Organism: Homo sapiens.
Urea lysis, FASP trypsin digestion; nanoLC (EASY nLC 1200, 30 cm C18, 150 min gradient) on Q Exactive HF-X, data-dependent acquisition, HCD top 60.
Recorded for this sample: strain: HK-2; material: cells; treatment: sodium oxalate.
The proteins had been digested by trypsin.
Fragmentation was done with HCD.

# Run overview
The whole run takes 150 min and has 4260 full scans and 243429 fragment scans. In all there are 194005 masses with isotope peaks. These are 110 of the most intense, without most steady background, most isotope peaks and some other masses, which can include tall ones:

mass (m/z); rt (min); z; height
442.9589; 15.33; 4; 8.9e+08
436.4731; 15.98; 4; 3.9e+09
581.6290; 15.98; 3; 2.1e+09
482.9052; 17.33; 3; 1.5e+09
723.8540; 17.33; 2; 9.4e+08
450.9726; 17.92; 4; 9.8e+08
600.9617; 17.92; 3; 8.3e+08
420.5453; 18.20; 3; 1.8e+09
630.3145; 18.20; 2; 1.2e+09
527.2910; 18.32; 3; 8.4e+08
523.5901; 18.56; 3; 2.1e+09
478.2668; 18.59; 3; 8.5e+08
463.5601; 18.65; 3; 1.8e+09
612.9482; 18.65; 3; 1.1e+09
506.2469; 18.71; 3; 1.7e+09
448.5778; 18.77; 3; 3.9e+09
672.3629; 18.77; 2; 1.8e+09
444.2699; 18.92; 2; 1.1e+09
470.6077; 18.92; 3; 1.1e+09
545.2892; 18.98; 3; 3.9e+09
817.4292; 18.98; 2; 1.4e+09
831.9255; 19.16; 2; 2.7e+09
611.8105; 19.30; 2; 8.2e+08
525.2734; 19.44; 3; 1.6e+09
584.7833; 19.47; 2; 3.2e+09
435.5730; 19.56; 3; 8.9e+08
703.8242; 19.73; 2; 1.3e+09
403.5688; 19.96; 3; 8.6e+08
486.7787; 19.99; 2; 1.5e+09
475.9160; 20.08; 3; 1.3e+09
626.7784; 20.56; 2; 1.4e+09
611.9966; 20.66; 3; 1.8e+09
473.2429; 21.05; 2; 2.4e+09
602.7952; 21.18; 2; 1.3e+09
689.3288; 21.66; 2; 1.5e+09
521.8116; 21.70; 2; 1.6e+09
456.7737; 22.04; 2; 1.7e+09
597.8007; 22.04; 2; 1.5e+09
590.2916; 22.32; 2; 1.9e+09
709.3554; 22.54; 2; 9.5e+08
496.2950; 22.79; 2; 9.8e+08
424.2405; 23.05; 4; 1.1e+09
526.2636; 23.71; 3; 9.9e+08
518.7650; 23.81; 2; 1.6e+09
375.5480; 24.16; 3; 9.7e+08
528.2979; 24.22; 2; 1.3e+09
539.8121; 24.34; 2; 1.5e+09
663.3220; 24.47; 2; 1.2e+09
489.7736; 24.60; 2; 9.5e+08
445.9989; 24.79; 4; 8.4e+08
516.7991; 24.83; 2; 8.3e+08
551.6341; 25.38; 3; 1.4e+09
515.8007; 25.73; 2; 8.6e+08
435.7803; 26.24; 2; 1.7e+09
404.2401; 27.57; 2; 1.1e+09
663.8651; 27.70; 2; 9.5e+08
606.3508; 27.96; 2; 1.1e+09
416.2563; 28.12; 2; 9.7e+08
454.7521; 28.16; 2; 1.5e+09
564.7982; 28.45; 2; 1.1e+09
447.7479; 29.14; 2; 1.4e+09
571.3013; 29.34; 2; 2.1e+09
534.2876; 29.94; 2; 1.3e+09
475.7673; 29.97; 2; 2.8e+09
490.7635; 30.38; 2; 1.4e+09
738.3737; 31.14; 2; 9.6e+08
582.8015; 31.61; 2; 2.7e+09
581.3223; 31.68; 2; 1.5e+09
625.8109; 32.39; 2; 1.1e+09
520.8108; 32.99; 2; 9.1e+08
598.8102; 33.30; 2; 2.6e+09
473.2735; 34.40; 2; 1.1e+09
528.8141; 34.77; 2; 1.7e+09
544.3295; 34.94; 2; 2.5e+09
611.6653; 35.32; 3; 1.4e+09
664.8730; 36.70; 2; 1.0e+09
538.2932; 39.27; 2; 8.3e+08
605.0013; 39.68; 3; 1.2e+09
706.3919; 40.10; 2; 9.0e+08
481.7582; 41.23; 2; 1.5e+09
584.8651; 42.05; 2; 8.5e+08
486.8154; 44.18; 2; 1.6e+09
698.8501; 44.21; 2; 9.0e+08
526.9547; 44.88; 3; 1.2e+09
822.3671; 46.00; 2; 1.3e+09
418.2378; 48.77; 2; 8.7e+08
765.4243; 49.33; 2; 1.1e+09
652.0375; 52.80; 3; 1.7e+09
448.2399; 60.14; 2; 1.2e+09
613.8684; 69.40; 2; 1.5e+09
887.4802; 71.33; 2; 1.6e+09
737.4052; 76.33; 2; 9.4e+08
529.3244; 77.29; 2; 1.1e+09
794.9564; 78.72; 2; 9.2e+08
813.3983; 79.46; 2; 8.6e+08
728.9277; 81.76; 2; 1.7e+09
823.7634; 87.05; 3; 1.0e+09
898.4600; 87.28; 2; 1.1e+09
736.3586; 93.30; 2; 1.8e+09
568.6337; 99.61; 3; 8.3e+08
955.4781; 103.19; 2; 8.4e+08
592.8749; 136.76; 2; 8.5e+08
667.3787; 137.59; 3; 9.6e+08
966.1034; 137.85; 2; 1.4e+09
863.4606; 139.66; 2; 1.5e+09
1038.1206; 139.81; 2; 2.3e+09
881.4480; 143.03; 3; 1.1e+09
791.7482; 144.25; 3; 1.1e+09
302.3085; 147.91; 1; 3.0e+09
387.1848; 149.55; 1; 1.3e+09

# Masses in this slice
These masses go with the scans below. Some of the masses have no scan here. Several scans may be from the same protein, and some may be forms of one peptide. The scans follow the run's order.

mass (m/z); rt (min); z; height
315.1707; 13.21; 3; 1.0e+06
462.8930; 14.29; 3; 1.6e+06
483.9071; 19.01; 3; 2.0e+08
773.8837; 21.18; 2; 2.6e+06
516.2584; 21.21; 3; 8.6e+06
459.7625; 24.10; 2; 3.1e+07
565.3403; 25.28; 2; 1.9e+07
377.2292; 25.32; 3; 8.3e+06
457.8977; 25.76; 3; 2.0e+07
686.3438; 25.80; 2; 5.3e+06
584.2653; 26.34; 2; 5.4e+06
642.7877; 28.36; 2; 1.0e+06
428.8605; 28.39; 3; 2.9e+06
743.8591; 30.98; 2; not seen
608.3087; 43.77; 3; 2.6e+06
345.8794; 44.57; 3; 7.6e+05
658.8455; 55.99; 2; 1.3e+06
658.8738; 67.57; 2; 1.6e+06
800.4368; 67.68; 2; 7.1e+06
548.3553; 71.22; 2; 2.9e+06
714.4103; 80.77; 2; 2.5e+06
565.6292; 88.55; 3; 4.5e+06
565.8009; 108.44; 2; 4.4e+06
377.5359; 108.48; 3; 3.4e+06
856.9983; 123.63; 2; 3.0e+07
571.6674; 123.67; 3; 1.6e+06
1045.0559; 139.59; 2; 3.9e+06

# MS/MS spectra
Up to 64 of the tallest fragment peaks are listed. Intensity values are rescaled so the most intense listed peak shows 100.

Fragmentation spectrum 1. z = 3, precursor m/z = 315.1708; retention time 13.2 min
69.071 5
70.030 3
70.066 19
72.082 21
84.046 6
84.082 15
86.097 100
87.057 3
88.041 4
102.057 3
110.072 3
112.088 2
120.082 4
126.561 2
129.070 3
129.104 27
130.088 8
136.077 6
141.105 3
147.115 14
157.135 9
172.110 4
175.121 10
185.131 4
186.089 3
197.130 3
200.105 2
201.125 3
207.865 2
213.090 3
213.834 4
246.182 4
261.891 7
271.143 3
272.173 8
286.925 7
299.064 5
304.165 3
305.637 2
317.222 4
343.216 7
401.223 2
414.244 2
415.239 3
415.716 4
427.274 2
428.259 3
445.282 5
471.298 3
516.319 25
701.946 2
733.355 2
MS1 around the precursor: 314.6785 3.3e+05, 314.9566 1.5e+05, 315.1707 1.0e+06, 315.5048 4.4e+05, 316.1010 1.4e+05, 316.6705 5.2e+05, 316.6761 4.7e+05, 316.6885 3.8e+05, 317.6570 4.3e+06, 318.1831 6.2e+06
Matched peaks:
y1	175.121
y2	272.173
y3	343.216
y3^2+	172.110
y4	414.244
b2	201.125
Imm-P	70.066
Imm-V	72.082
Imm-E-H2O	84.046
Imm-E	102.057
Imm-R-NH3	112.088
Peptide: TVEEAAAPR
Reliability: uncertain
From: Calcium/calmodulin-dependent protein kinase type IV (CAMK4, Q16566), if the peptide is right

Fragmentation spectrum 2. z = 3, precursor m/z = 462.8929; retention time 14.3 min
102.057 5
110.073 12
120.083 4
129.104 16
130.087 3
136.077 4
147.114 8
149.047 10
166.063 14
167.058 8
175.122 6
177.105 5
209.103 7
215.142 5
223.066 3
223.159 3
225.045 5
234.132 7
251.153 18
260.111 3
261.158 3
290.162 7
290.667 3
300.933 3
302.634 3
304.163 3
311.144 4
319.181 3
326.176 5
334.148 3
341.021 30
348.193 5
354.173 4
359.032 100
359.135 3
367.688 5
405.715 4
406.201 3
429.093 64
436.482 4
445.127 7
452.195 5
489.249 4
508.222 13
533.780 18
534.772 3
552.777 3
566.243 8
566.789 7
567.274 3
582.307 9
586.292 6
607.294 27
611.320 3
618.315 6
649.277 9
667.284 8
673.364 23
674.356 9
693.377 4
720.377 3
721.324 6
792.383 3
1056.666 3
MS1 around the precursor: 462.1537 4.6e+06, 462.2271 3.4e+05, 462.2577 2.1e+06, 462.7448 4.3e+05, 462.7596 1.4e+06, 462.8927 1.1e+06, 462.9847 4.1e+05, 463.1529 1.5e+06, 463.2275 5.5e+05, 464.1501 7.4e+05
Matched peaks:
y1	147.114
y3	348.193
y4	508.222
y5	607.294
y6	720.377
b2	209.103
b5	452.195
b6	566.243
b7	667.284
b7^2+	334.148
y1-H2O	129.104
y1-NH3	130.087
b7-H2O	649.277
Imm-H	110.073
Peptide: AHGDANTIVC(+57.02)NSK
Reliability: secure
From: Galectin-1 (LGALS1, P09382)

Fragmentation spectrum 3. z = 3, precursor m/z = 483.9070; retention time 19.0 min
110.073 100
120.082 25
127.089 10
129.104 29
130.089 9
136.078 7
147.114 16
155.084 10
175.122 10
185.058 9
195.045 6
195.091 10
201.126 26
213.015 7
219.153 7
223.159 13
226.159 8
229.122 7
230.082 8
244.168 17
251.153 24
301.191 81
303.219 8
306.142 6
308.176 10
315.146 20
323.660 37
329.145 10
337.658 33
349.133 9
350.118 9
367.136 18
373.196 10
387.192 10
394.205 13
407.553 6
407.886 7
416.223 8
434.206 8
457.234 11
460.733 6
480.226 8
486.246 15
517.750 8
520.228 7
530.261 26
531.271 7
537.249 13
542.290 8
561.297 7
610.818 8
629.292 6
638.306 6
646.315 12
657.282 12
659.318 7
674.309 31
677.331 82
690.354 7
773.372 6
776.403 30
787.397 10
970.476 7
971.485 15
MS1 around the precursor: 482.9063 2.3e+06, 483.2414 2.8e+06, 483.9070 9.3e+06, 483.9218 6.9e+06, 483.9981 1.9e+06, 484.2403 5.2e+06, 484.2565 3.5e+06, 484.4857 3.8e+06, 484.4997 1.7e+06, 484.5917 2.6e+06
Matched peaks: no assignments
Peptide: unknown

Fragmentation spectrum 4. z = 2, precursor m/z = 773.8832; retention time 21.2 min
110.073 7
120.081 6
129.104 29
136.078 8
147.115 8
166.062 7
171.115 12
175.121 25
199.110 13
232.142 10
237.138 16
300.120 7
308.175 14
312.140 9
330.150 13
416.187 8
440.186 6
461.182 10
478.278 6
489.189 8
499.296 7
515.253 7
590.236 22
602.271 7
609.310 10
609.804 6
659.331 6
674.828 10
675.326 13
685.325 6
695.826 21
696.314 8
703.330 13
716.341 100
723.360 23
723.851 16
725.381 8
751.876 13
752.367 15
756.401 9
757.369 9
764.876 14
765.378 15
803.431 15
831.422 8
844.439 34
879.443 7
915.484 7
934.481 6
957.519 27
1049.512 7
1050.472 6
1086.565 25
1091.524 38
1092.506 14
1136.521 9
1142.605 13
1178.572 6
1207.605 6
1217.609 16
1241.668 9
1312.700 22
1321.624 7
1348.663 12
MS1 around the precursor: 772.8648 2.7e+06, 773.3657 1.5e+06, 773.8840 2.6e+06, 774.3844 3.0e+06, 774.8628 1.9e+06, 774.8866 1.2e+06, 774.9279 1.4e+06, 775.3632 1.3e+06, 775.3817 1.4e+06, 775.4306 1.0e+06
Matched peaks:
y1	175.121
y7	716.341
y8	844.439
y9	957.519
y10	1086.565
y11	1217.609
y11^2+	609.310
y12	1348.663
y12^2+	674.828
y13^2+	723.360
b2	199.110
b3	330.150
b5	590.236
b6	703.330
b7	831.422
y4-H2O	416.187
y6-NH3	602.271
b3-H2O	312.140
a2	171.115
a6	675.326
parent-H2O^2+	764.876
parent-NH3^2+	765.378
internal PMME	489.189
Peptide: TPMMELKPNAGSDR
Reliability: secure
From: Ran-specific GTPase-activating protein (RANBP1, P43487)

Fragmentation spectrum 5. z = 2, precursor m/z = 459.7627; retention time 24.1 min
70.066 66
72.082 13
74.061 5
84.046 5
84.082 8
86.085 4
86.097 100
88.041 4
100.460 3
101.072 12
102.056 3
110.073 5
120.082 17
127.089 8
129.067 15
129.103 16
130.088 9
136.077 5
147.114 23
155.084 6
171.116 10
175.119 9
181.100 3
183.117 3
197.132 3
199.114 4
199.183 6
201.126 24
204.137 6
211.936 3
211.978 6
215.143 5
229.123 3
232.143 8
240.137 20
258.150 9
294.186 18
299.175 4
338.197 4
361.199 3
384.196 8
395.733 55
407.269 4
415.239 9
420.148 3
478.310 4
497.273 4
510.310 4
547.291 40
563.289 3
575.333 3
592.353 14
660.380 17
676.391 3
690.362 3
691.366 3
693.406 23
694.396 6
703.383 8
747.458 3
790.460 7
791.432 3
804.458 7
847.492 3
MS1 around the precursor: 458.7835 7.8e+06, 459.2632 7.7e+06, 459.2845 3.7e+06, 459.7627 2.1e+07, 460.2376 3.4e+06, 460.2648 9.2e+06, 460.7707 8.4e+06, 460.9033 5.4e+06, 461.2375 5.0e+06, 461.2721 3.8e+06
Matched peaks:
y1	147.114
y2	294.186
y3	407.269
y4	478.310
y5	592.353
y6	693.406
y7	790.460
y7^2+	395.733
y8	847.492
b2	129.067
y1-H2O	129.103
y1-NH3	130.088
y5-NH3	575.333
y6-H2O^2+	338.197
y8-H2O^2+	415.239
a2	101.072
internal GP-CO	127.089
internal GP	155.084
internal NAI	299.175
internal PTNA	384.196
Imm-P	70.066
Imm-T	74.061
Imm-K-NH3	84.082
Imm-L/I	86.097
Imm-F	120.082
Peptide: AGPTNAIFK
Reliability: secure
From: Poly(rC)-binding protein 2 (PCBP2, Q15366)

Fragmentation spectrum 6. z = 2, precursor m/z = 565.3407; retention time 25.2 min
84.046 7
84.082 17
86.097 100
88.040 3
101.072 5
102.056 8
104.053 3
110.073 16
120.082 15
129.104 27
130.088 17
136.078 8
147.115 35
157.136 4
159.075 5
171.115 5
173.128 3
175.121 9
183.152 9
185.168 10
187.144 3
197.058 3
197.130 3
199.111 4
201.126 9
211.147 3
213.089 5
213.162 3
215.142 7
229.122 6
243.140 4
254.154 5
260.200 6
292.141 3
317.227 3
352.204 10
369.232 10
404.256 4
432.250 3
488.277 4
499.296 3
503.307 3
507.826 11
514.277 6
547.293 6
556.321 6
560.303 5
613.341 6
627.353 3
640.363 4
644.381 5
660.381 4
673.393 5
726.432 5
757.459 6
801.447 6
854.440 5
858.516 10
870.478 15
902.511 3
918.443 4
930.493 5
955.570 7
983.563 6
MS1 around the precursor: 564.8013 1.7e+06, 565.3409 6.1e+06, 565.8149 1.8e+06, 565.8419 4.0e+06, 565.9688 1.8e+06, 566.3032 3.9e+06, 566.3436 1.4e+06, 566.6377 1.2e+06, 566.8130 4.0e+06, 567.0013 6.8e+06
Matched peaks:
y1	147.115
y2	260.200
y5	644.381
y6	757.459
y7	858.516
b8	870.478
b9	983.563
y1-H2O	129.104
y1-NH3	130.088
y4-NH3	499.296
y5-NH3	627.353
b3-H2O	254.154
a9	955.570
internal IT-H2O	197.130
internal SI	201.126
internal IT	215.142
Imm-Q-NH3	84.046
Imm-K-NH3	84.082
Imm-L/I	86.097
Imm-Q	101.072
Peptide: ASITLQQQLK
Reliability: secure
From: DNA topoisomerase 1 (TOP1, P11387)

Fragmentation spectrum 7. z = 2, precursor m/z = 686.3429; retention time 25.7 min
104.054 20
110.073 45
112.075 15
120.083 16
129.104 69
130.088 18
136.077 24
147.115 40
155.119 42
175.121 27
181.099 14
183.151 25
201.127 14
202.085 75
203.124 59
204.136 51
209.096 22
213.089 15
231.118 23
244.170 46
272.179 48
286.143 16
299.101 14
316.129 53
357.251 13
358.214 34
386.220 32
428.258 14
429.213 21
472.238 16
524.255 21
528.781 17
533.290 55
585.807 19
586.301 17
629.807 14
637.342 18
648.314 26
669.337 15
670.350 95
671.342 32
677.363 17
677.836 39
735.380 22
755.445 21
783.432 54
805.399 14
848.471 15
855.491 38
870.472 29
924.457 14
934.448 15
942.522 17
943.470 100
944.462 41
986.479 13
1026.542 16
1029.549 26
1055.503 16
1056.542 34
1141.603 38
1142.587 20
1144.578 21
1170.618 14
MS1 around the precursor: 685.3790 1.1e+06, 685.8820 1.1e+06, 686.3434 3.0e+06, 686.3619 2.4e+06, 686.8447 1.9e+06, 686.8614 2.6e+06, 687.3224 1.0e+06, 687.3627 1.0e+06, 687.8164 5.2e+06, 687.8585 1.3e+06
Matched peaks:
y1	175.121
y2	272.179
y3	386.220
y4	533.290
y5	670.350
y6	783.432
y7	943.470
y7^2+	472.238
y8^2+	528.781
y9^2+	585.807
b2	202.085
b3	316.129
b4	429.213
b3-NH3	299.101
Imm-H	110.073
Imm-F	120.083
Peptide: SNNLC(+57.02)LHFNPR
Reliability: secure
From: Galectin-1 (LGALS1, P09382)

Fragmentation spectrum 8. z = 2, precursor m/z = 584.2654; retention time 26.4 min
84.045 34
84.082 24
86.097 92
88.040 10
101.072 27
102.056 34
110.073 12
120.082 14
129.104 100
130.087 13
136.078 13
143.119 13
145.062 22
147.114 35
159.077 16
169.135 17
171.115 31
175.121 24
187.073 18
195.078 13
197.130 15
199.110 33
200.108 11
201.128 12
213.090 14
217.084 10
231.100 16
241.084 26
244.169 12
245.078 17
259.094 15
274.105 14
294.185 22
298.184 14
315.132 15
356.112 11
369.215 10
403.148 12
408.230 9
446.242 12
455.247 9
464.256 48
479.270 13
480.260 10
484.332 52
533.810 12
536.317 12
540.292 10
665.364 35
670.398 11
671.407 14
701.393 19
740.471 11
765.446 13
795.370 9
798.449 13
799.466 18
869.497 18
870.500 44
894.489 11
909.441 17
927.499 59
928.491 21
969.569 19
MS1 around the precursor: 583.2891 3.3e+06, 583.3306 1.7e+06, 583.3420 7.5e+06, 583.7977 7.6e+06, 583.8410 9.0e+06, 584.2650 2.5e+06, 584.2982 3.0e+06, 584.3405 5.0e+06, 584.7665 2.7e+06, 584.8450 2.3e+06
Matched peaks:
y1	147.114
y2	294.185
y4	536.317
b2	259.094
y1-H2O	129.104
y1-NH3	130.087
b2-H2O	241.084
b3-H2O	356.112
a1	102.056
a2	231.100
Imm-E-H2O	84.045
Imm-K-NH3	84.082
Imm-L/I	86.097
Imm-D	88.040
Imm-F	120.082
Peptide: EEDEEELFK
Reliability: uncertain
From: Ran-specific GTPase-activating protein (RANBP1, P43487), if the peptide is right

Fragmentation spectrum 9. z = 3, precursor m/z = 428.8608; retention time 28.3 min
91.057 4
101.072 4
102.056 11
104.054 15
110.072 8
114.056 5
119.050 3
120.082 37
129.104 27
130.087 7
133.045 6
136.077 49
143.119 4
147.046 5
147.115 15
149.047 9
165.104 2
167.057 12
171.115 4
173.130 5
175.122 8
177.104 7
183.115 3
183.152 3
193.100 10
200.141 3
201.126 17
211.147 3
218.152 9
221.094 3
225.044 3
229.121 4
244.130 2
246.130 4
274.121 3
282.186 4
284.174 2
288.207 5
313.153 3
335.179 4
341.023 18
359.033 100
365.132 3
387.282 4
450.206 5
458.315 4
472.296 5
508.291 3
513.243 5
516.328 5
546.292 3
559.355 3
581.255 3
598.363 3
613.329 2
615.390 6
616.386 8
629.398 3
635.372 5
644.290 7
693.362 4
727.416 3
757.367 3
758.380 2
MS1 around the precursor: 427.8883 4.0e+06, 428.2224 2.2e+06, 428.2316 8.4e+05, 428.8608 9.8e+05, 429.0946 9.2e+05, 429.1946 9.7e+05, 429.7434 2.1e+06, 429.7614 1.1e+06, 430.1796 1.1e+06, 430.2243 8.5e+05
Matched peaks:
y1	147.115
y2	284.174
y4	513.243
y5	644.290
y6	757.367
b2	221.094
y1-H2O	129.104
y1-NH3	130.087
y7-H2O^2+	450.206
a2	193.100
internal GFC(+57.02)	365.132
Imm-M	104.054
Imm-H	110.072
Imm-F	120.082
Imm-C(cam)	133.045
Imm-Y	136.077
Peptide: YGFC(+57.02)IMDNHK
Reliability: probable
From: DNA topoisomerase 1 (TOP1, P11387)

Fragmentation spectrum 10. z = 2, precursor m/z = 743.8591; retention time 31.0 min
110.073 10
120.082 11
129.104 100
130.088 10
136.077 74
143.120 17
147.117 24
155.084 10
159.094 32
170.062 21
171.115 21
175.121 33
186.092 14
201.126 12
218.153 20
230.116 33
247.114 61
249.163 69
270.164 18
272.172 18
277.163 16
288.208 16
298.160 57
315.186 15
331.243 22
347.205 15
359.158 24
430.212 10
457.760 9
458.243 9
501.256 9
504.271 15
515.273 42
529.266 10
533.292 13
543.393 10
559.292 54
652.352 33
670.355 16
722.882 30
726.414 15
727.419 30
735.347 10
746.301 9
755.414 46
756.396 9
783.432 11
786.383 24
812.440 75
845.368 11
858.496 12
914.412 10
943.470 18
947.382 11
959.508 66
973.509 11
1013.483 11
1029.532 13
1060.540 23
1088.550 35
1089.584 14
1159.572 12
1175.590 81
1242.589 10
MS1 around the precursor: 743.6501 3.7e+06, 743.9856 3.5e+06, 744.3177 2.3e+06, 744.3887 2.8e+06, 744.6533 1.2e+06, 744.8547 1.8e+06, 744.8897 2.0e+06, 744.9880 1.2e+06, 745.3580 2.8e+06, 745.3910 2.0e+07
Against scan 7, this peptide measures about 115.03 Da heavier. Shared peaks include that scan's y1, y2, y4, y5, y6 and y7.
Matched peaks:
y1	175.121
y2	272.172
y4	533.292
y5	670.355
y6	783.432
y7	943.470
parent-NH3^2+	735.347
Imm-H	110.073
Imm-F	120.082
Peptide: DSNNLC(+57.02)LHFNPR
Reliability: probable
From: Galectin-1 (LGALS1, P09382)

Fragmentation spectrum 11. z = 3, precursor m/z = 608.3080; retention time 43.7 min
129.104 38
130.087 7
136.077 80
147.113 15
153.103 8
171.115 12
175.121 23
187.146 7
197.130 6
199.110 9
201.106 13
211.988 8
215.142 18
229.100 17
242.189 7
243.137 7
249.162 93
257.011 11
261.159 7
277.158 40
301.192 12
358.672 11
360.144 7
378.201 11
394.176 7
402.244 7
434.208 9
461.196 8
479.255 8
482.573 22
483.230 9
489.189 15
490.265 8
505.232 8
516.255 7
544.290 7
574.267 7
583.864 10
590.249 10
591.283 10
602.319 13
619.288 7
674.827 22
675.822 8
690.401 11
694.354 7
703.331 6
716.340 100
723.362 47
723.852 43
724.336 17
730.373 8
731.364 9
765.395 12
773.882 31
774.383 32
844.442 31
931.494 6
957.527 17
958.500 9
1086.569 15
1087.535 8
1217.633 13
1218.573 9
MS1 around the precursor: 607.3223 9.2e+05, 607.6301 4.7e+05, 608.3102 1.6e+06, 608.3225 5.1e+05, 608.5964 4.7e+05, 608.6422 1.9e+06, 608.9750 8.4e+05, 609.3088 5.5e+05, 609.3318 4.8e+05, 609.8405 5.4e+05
Compared with scan 4, this peptide measures about 276.15 Da heavier. Shared peaks include that scan's y1, y7, y8, y9, y10, y12^2+ and y13^2+.
Matched peaks:
y1	175.121
y4	434.208
y5	505.232
y6	619.288
y7	716.340
y7^2+	358.672
y8	844.442
y9	957.527
y9^2+	479.255
y10	1086.569
y12^2+	674.827
y13^2+	723.362
y13^3+	482.573
y14^2+	773.882
y14^3+	516.255
b2	277.158
b3	378.201
b13^2+	723.852
a2	249.162
internal TP-CO	171.115
internal IT-CO	187.146
internal IT-H2O	197.130
internal TP	199.110
internal IT	215.142
internal LK	242.189
internal EL	243.137
internal PMM	360.144
internal TPMM	461.196
internal PMME	489.189
internal PMMELK	730.373
Imm-Y	136.077
y14^2+ iso1	774.383
Peptide: YITPMMELKPNAGSDR
Reliability: secure
From: Ran-specific GTPase-activating protein (RANBP1, P43487)

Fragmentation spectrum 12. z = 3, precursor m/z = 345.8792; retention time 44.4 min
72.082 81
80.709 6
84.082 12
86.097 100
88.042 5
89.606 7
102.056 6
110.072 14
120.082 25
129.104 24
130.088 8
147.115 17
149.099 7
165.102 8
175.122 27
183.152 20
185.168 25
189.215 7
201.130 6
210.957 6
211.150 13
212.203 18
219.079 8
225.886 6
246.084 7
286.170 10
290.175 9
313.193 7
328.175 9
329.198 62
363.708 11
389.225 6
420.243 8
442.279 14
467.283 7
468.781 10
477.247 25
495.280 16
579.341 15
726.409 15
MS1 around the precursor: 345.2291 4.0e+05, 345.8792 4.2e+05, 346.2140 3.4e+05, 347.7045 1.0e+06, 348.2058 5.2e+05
Matched peaks:
y1	175.122
y3	329.198
y3^2+	165.102
y4	442.279
y5	579.341
y5^2+	290.175
y6	726.409
y6^2+	363.708
y7^2+	420.243
y8^2+	468.781
internal PIFH	495.280
Imm-V	72.082
Imm-L/I	86.097
Imm-H	110.072
Imm-F	120.082
Peptide: VPIFHIPGR
Reliability: secure
From: Pre-mRNA-splicing factor ATP-dependent RNA helicase PRP16 (DHX38, Q92620)

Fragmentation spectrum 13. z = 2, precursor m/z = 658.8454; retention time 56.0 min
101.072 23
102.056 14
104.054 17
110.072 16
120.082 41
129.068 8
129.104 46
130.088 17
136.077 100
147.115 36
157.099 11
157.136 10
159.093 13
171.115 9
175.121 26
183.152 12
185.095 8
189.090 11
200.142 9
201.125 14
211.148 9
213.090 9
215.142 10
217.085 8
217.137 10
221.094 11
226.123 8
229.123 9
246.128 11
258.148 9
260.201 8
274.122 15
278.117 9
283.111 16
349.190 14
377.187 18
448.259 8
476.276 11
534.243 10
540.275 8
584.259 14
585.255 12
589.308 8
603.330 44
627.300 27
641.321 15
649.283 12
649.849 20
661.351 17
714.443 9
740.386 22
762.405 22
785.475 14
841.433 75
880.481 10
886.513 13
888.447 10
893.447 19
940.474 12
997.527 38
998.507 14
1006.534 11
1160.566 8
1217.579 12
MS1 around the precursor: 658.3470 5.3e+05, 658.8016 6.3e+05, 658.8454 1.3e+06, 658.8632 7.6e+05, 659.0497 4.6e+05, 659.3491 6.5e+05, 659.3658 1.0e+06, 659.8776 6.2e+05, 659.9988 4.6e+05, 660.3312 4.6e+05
Matched peaks:
y1	175.121
y4	540.275
y5	627.300
y6	740.386
y7	841.433
y9	997.527
b2	157.099
b4	377.187
a2	129.104
a4	349.190
parent-H2O^2+	649.849
internal GVT	258.148
internal GYG	278.117
Imm-M	104.054
Imm-Y	136.077
Peptide: VGYGVTLSMAYR
Reliability: secure
From: Microsomal glutathione S-transferase 1 (MGST1, P10620)

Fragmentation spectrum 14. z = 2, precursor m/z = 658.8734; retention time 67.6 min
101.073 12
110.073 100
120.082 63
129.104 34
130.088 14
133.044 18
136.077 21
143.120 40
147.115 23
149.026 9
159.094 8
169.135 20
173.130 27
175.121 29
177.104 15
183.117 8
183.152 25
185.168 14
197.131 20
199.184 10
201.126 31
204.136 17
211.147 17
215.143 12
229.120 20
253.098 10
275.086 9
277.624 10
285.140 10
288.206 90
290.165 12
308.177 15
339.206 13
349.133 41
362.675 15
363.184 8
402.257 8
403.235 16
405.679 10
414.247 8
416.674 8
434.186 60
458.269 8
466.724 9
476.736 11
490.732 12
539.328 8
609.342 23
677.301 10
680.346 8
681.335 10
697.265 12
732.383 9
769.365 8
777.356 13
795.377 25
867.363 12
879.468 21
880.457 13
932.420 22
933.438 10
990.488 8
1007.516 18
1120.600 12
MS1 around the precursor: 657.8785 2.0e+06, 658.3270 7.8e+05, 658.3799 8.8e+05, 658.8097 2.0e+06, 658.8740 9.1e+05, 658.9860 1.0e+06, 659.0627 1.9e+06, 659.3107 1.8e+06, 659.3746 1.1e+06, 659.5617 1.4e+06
Matched peaks:
y1	147.115
y2	204.136
y8	879.468
y9	1007.516
y10	1120.600
y11^2+	609.342
b2	197.131
y1-H2O	129.104
y1-NH3	130.088
y9-NH3	990.488
a2	169.135
Imm-Q	101.073
Imm-F	120.082
Peptide: VPLQFDINSVGK
Reliability: probable
From: UAP56-interacting factor (FYTTD1, Q96QD9)

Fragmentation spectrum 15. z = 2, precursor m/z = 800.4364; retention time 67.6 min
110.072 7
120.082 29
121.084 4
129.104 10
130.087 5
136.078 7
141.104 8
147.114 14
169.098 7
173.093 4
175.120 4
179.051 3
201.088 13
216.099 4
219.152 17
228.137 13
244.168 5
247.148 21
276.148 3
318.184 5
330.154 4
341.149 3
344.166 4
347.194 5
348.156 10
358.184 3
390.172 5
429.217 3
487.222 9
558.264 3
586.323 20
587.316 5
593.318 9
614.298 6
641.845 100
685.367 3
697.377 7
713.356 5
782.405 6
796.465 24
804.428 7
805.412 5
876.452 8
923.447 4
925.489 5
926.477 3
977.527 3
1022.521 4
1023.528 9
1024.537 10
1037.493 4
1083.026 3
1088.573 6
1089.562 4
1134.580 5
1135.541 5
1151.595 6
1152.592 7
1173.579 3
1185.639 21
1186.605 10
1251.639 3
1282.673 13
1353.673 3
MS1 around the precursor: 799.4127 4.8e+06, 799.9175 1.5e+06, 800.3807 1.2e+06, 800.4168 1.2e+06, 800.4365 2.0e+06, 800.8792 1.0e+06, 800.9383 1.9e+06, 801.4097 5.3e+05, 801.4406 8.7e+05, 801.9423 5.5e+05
Matched peaks:
y1	147.114
y5	586.323
y7	796.465
y9	1088.573
y10	1185.639
y10^2+	593.318
y11	1282.673
y11^2+	641.845
b2	247.148
b3	318.184
y1-H2O	129.104
y1-NH3	130.087
a2	219.152
internal AP-CO	141.104
internal AP	169.098
internal PEN	341.149
internal PYE	390.172
internal APPY	429.217
internal PPYE	487.222
Imm-F	120.082
Imm-Y	136.078
Imm-F iso1	121.084
Peptide: VFAPPYEPLPENVK
Reliability: secure
From: DNA topoisomerase 1 (TOP1, P11387)

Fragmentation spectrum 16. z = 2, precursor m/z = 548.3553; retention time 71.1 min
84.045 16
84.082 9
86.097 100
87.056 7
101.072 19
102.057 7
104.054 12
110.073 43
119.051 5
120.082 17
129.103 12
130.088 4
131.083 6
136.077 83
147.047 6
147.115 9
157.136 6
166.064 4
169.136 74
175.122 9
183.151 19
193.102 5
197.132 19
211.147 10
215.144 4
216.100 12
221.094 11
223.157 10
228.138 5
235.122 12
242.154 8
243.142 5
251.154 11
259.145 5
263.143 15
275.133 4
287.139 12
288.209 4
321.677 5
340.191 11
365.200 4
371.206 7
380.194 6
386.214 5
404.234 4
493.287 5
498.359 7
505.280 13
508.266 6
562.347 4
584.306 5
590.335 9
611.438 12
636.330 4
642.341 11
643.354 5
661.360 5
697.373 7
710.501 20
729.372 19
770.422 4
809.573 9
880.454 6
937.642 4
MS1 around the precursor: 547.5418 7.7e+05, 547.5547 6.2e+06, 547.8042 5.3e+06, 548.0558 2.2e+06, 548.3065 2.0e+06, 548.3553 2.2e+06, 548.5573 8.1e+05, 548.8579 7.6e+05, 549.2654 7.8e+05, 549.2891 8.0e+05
Matched peaks:
y1	175.122
y5	611.438
y6	710.501
y7	809.573
y9	937.642
b3	216.100
b4	287.139
b5	386.214
a2	131.083
a4	259.145
internal GAV	228.138
Imm-L/I	86.097
Peptide: SAGAVVIILPR
Reliability: uncertain
From: BOS complex subunit NCLN (NCLN, Q969V3), if the peptide is right

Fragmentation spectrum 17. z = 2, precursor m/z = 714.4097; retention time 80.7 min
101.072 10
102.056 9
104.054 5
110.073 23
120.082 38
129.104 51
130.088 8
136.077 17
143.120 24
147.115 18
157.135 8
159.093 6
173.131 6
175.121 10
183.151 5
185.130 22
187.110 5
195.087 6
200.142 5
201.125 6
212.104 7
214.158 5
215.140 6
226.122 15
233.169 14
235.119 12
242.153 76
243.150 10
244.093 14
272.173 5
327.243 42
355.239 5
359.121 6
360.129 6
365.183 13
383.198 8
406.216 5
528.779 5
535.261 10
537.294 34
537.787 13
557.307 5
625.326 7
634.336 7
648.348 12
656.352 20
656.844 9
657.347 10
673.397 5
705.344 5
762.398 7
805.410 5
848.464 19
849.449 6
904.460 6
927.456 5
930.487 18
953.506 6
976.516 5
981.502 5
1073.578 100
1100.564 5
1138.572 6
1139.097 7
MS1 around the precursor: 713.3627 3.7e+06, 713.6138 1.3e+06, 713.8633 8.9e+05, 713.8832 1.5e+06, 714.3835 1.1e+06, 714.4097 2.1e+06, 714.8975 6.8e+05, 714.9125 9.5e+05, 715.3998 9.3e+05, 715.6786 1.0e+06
Matched peaks:
y1	147.115
y3	406.216
y4	535.261
y5	648.348
y7	848.464
y8	976.516
y9	1073.578
y9^2+	537.294
b2	185.130
b3	242.153
b4	355.239
y1-H2O	129.104
y1-NH3	130.088
y9-NH3^2+	528.779
a2	157.135
a3	214.158
a4	327.243
Imm-Q	101.072
Imm-E	102.056
Peptide: IAGIPQSIIEC(+57.02)VK
Reliability: secure
From: Poly(rC)-binding protein 2 (PCBP2, Q15366)

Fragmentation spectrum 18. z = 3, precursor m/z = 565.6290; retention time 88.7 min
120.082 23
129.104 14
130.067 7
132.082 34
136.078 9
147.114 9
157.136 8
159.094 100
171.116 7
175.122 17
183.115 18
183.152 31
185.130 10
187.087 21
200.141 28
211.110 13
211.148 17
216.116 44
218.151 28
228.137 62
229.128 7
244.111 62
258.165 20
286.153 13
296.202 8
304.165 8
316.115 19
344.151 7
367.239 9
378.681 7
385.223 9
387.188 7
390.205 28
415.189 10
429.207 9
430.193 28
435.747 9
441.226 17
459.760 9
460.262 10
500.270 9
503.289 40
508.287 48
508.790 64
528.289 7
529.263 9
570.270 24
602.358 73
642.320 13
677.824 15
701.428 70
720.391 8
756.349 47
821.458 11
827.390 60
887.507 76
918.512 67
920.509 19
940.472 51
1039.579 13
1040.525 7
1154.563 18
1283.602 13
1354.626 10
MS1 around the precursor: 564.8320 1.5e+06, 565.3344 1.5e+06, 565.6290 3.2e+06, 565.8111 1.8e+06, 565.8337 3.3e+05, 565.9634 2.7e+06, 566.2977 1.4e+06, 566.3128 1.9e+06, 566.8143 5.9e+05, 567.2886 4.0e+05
Matched peaks:
y1	175.122
y2	304.165
y3	441.226
y4	570.270
y5	756.349
y5^2+	378.681
y6	827.390
y7	940.472
y9	1154.563
y10	1283.602
y10^2+	642.320
y11	1354.626
y11^2+	677.824
b2	228.137
y2-H2O	286.153
b2-NH3	211.110
a2	200.141
internal AED	316.115
internal EDV	344.151
internal AEDV	415.189
Imm-W	159.094
Peptide: INLAEDVLAWEHER
Reliability: secure
From: BOS complex subunit NCLN (NCLN, Q969V3)

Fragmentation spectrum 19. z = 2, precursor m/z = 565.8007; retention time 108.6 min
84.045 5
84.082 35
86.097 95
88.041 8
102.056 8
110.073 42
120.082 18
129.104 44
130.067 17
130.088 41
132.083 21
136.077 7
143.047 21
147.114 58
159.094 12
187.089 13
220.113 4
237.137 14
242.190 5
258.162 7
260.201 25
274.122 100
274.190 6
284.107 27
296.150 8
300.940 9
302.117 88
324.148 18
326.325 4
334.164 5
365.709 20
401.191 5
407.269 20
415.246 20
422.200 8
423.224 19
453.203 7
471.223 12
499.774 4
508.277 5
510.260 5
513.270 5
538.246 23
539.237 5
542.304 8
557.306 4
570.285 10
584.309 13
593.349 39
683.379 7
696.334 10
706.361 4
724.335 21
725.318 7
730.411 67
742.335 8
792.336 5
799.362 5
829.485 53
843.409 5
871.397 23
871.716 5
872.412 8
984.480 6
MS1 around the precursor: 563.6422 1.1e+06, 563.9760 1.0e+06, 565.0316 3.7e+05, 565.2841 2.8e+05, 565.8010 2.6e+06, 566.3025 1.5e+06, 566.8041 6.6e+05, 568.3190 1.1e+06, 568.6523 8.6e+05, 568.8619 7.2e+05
Matched peaks:
y1	147.114
y2	260.201
y3	407.269
y4	593.349
y5	730.411
y5^2+	365.709
y6	829.485
y6^2+	415.246
y7^2+	508.277
b2	302.117
b3	401.191
b4	538.246
b5	724.335
b6	871.397
b7	984.480
y1-H2O	129.104
y1-NH3	130.088
y2-H2O	242.190
y7-NH3^2+	499.774
b2-H2O	284.107
a1	88.041
a2	274.122
a5	696.334
internal VH	237.137
internal HW	324.148
internal VHWF	570.285
Imm-K-NH3	84.082
Imm-L/I	86.097
Imm-H	110.073
Imm-F	120.082
Imm-W	159.094
Peptide: DWVHWFLK
Reliability: secure
From: Membrane-bound acylglycerophosphatidylinositol O-acyltransferase MBOAT7 (MBOAT7, Q96N66)

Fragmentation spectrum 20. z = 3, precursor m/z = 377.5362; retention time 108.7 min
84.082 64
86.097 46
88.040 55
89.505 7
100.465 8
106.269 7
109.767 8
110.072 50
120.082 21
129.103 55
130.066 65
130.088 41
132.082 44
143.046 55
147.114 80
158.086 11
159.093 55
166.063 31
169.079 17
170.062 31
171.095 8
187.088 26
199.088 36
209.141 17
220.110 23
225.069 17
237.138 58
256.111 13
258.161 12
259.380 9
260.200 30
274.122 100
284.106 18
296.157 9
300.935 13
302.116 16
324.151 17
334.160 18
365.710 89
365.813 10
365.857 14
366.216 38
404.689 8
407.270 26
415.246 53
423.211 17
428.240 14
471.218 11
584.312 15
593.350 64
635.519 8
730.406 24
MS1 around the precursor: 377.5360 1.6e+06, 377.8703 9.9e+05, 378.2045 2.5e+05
The same neutral mass as scan 19, at another charge and at about the same time. Shared peaks include scan 19's b2, y1, y2, y3, y4, y5, y5^2+ and y6^2+.
Matched peaks:
y1	147.114
y2	260.200
y3	407.270
y4	593.350
y5	730.406
y5^2+	365.710
y6^2+	415.246
b2	302.116
y1-H2O	129.103
y1-NH3	130.088
b2-H2O	284.106
a1	88.040
a2	274.122
internal VH-CO	209.141
internal VH	237.138
internal HW	324.151
internal WF	334.160
internal HWF	471.218
Imm-K-NH3	84.082
Imm-L/I	86.097
Imm-H	110.072
Imm-F	120.082
Imm-W	159.093
Peptide: DWVHWFLK
Reliability: secure
From: Membrane-bound acylglycerophosphatidylinositol O-acyltransferase MBOAT7 (MBOAT7, Q96N66)

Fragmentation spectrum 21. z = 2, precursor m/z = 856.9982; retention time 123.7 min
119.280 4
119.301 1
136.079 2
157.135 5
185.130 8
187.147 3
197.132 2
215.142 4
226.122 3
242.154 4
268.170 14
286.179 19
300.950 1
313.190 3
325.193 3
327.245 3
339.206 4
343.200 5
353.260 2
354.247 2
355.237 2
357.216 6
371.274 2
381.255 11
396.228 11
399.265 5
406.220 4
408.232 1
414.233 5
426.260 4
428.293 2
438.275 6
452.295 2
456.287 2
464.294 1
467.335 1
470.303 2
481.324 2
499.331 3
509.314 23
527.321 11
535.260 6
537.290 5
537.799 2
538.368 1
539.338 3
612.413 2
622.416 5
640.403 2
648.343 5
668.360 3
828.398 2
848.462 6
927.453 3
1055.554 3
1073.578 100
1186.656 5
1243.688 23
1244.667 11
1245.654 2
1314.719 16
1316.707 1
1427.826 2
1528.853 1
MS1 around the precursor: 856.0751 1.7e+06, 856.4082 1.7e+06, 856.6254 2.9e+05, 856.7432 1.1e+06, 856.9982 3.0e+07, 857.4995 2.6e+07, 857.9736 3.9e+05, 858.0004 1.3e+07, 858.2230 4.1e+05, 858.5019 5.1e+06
Compared with scan 17, the neutral mass is about 285.18 Da heavier. The peaks in common include scan 17's y3, y4, y5, y7, y9 and y9^2+. Moved by the same mass: scan 17's b2 to 470.303 (b5 here), b3 to 527.321 (b6 here), b4 to 640.403 (b7 here).
Matched peaks:
y3	406.220
y4	535.260
y5	648.343
y7	848.462
y9	1073.578
y9^2+	537.290
y10	1186.656
y11	1243.688
y12	1314.719
y14	1528.853
b2	185.130
b3	286.179
b4	399.265
b5	470.303
b6	527.321
b7	640.403
y9-H2O	1055.554
b3-H2O	268.170
b4-H2O	381.255
b5-H2O	452.295
b6-H2O	509.314
a2	157.135
a6	499.331
a7	612.413
internal IT-CO	187.147
internal IT-H2O	197.132
internal IT	215.142
internal PQ	226.122
internal IAG	242.154
internal IPQ	339.206
internal TIAG	343.200
internal IAGI	355.237
internal GIPQ	396.228
Peptide: AITIAGIPQSIIEC(+57.02)VK
Reliability: secure
From: Poly(rC)-binding protein 2 (PCBP2, Q15366)

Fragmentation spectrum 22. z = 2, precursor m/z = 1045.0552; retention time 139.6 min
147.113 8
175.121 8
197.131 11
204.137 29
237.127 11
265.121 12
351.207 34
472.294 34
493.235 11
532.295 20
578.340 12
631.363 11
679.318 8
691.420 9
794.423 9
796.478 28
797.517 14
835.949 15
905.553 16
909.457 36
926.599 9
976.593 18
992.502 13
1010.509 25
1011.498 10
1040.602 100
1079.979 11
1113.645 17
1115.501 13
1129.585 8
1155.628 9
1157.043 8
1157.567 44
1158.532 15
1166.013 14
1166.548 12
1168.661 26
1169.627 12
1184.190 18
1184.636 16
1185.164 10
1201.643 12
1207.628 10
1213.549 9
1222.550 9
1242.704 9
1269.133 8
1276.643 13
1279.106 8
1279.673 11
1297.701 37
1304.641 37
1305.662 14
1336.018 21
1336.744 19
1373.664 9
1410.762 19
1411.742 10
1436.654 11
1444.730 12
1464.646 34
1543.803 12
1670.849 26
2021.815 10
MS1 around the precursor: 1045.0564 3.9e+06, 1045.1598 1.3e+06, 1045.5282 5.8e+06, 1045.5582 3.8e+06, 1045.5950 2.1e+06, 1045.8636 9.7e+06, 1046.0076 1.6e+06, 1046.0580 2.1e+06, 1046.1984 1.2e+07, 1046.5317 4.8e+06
Matched peaks:
y1	175.121
y4	472.294
y8	796.478
y10	1040.602
y11	1168.661
y12	1297.701
b2	265.121
b4	493.235
b5	679.318
b11-NH3	1373.664
a2	237.127
Peptide: TYLDWLEQPFPGAVPSLR
Reliability: secure
From: Membrane-bound acylglycerophosphatidylinositol O-acyltransferase MBOAT7 (MBOAT7, Q96N66)

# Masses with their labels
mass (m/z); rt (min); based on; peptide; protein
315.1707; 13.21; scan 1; TVEEAAAPR (uncertain); CAMK4, if the peptide is right
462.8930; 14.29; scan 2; AHGDANTIVC(+57.02)NSK; LGALS1
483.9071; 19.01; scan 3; not assigned; -
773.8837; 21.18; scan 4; TPMMELKPNAGSDR; RANBP1
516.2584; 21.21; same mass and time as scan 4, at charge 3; TPMMELKPNAGSDR; RANBP1
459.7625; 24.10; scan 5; AGPTNAIFK; PCBP2
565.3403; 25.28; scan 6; ASITLQQQLK; TOP1
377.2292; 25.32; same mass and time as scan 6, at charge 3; ASITLQQQLK; TOP1
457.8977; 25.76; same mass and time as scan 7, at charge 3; SNNLC(+57.02)LHFNPR; LGALS1
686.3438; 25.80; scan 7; SNNLC(+57.02)LHFNPR; LGALS1
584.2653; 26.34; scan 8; EEDEEELFK (uncertain); RANBP1, if the peptide is right
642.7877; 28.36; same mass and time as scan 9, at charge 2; YGFC(+57.02)IMDNHK; TOP1
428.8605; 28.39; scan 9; YGFC(+57.02)IMDNHK; TOP1
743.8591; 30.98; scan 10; DSNNLC(+57.02)LHFNPR; LGALS1
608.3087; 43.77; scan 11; YITPMMELKPNAGSDR; RANBP1
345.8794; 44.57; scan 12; VPIFHIPGR; DHX38
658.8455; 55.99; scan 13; VGYGVTLSMAYR; MGST1
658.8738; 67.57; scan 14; VPLQFDINSVGK; FYTTD1
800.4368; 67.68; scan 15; VFAPPYEPLPENVK; TOP1
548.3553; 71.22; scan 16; SAGAVVIILPR (uncertain); NCLN, if the peptide is right
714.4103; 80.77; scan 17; IAGIPQSIIEC(+57.02)VK; PCBP2
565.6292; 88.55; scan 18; INLAEDVLAWEHER; NCLN
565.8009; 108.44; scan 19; DWVHWFLK; MBOAT7
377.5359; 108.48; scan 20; DWVHWFLK; MBOAT7
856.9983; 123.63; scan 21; AITIAGIPQSIIEC(+57.02)VK; PCBP2
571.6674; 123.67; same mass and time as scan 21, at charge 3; AITIAGIPQSIIEC(+57.02)VK; PCBP2
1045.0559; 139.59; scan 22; TYLDWLEQPFPGAVPSLR; MBOAT7

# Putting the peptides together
- Scans 2, 7 and 10: 3 peptides of Galectin-1 (LGALS1, P09382). These scans cover residues 38-49 and 52-64 of its 135 residues.
- Scans 4 and 11: 2 peptides of Ran-specific GTPase-activating protein (RANBP1, P43487). These scans cover residues 103-118 of its 201 residues. Scan 8 may belong here too.
- Scans 5, 17 and 21: 3 peptides of Poly(rC)-binding protein 2 (PCBP2, Q15366). These scans cover residues 62-70 and 145-160 of its 365 residues.
- Scans 6, 9 and 15: 3 peptides of DNA topoisomerase 1 (TOP1, P11387). These scans cover residues 226-239, 338-347 and 594-603 of its 765 residues.
- Scans 19, 20 and 22: 2 peptides of Membrane-bound acylglycerophosphatidylinositol O-acyltransferase MBOAT7 (MBOAT7, Q96N66). These scans cover residues 172-189 and 396-403 of its 472 residues.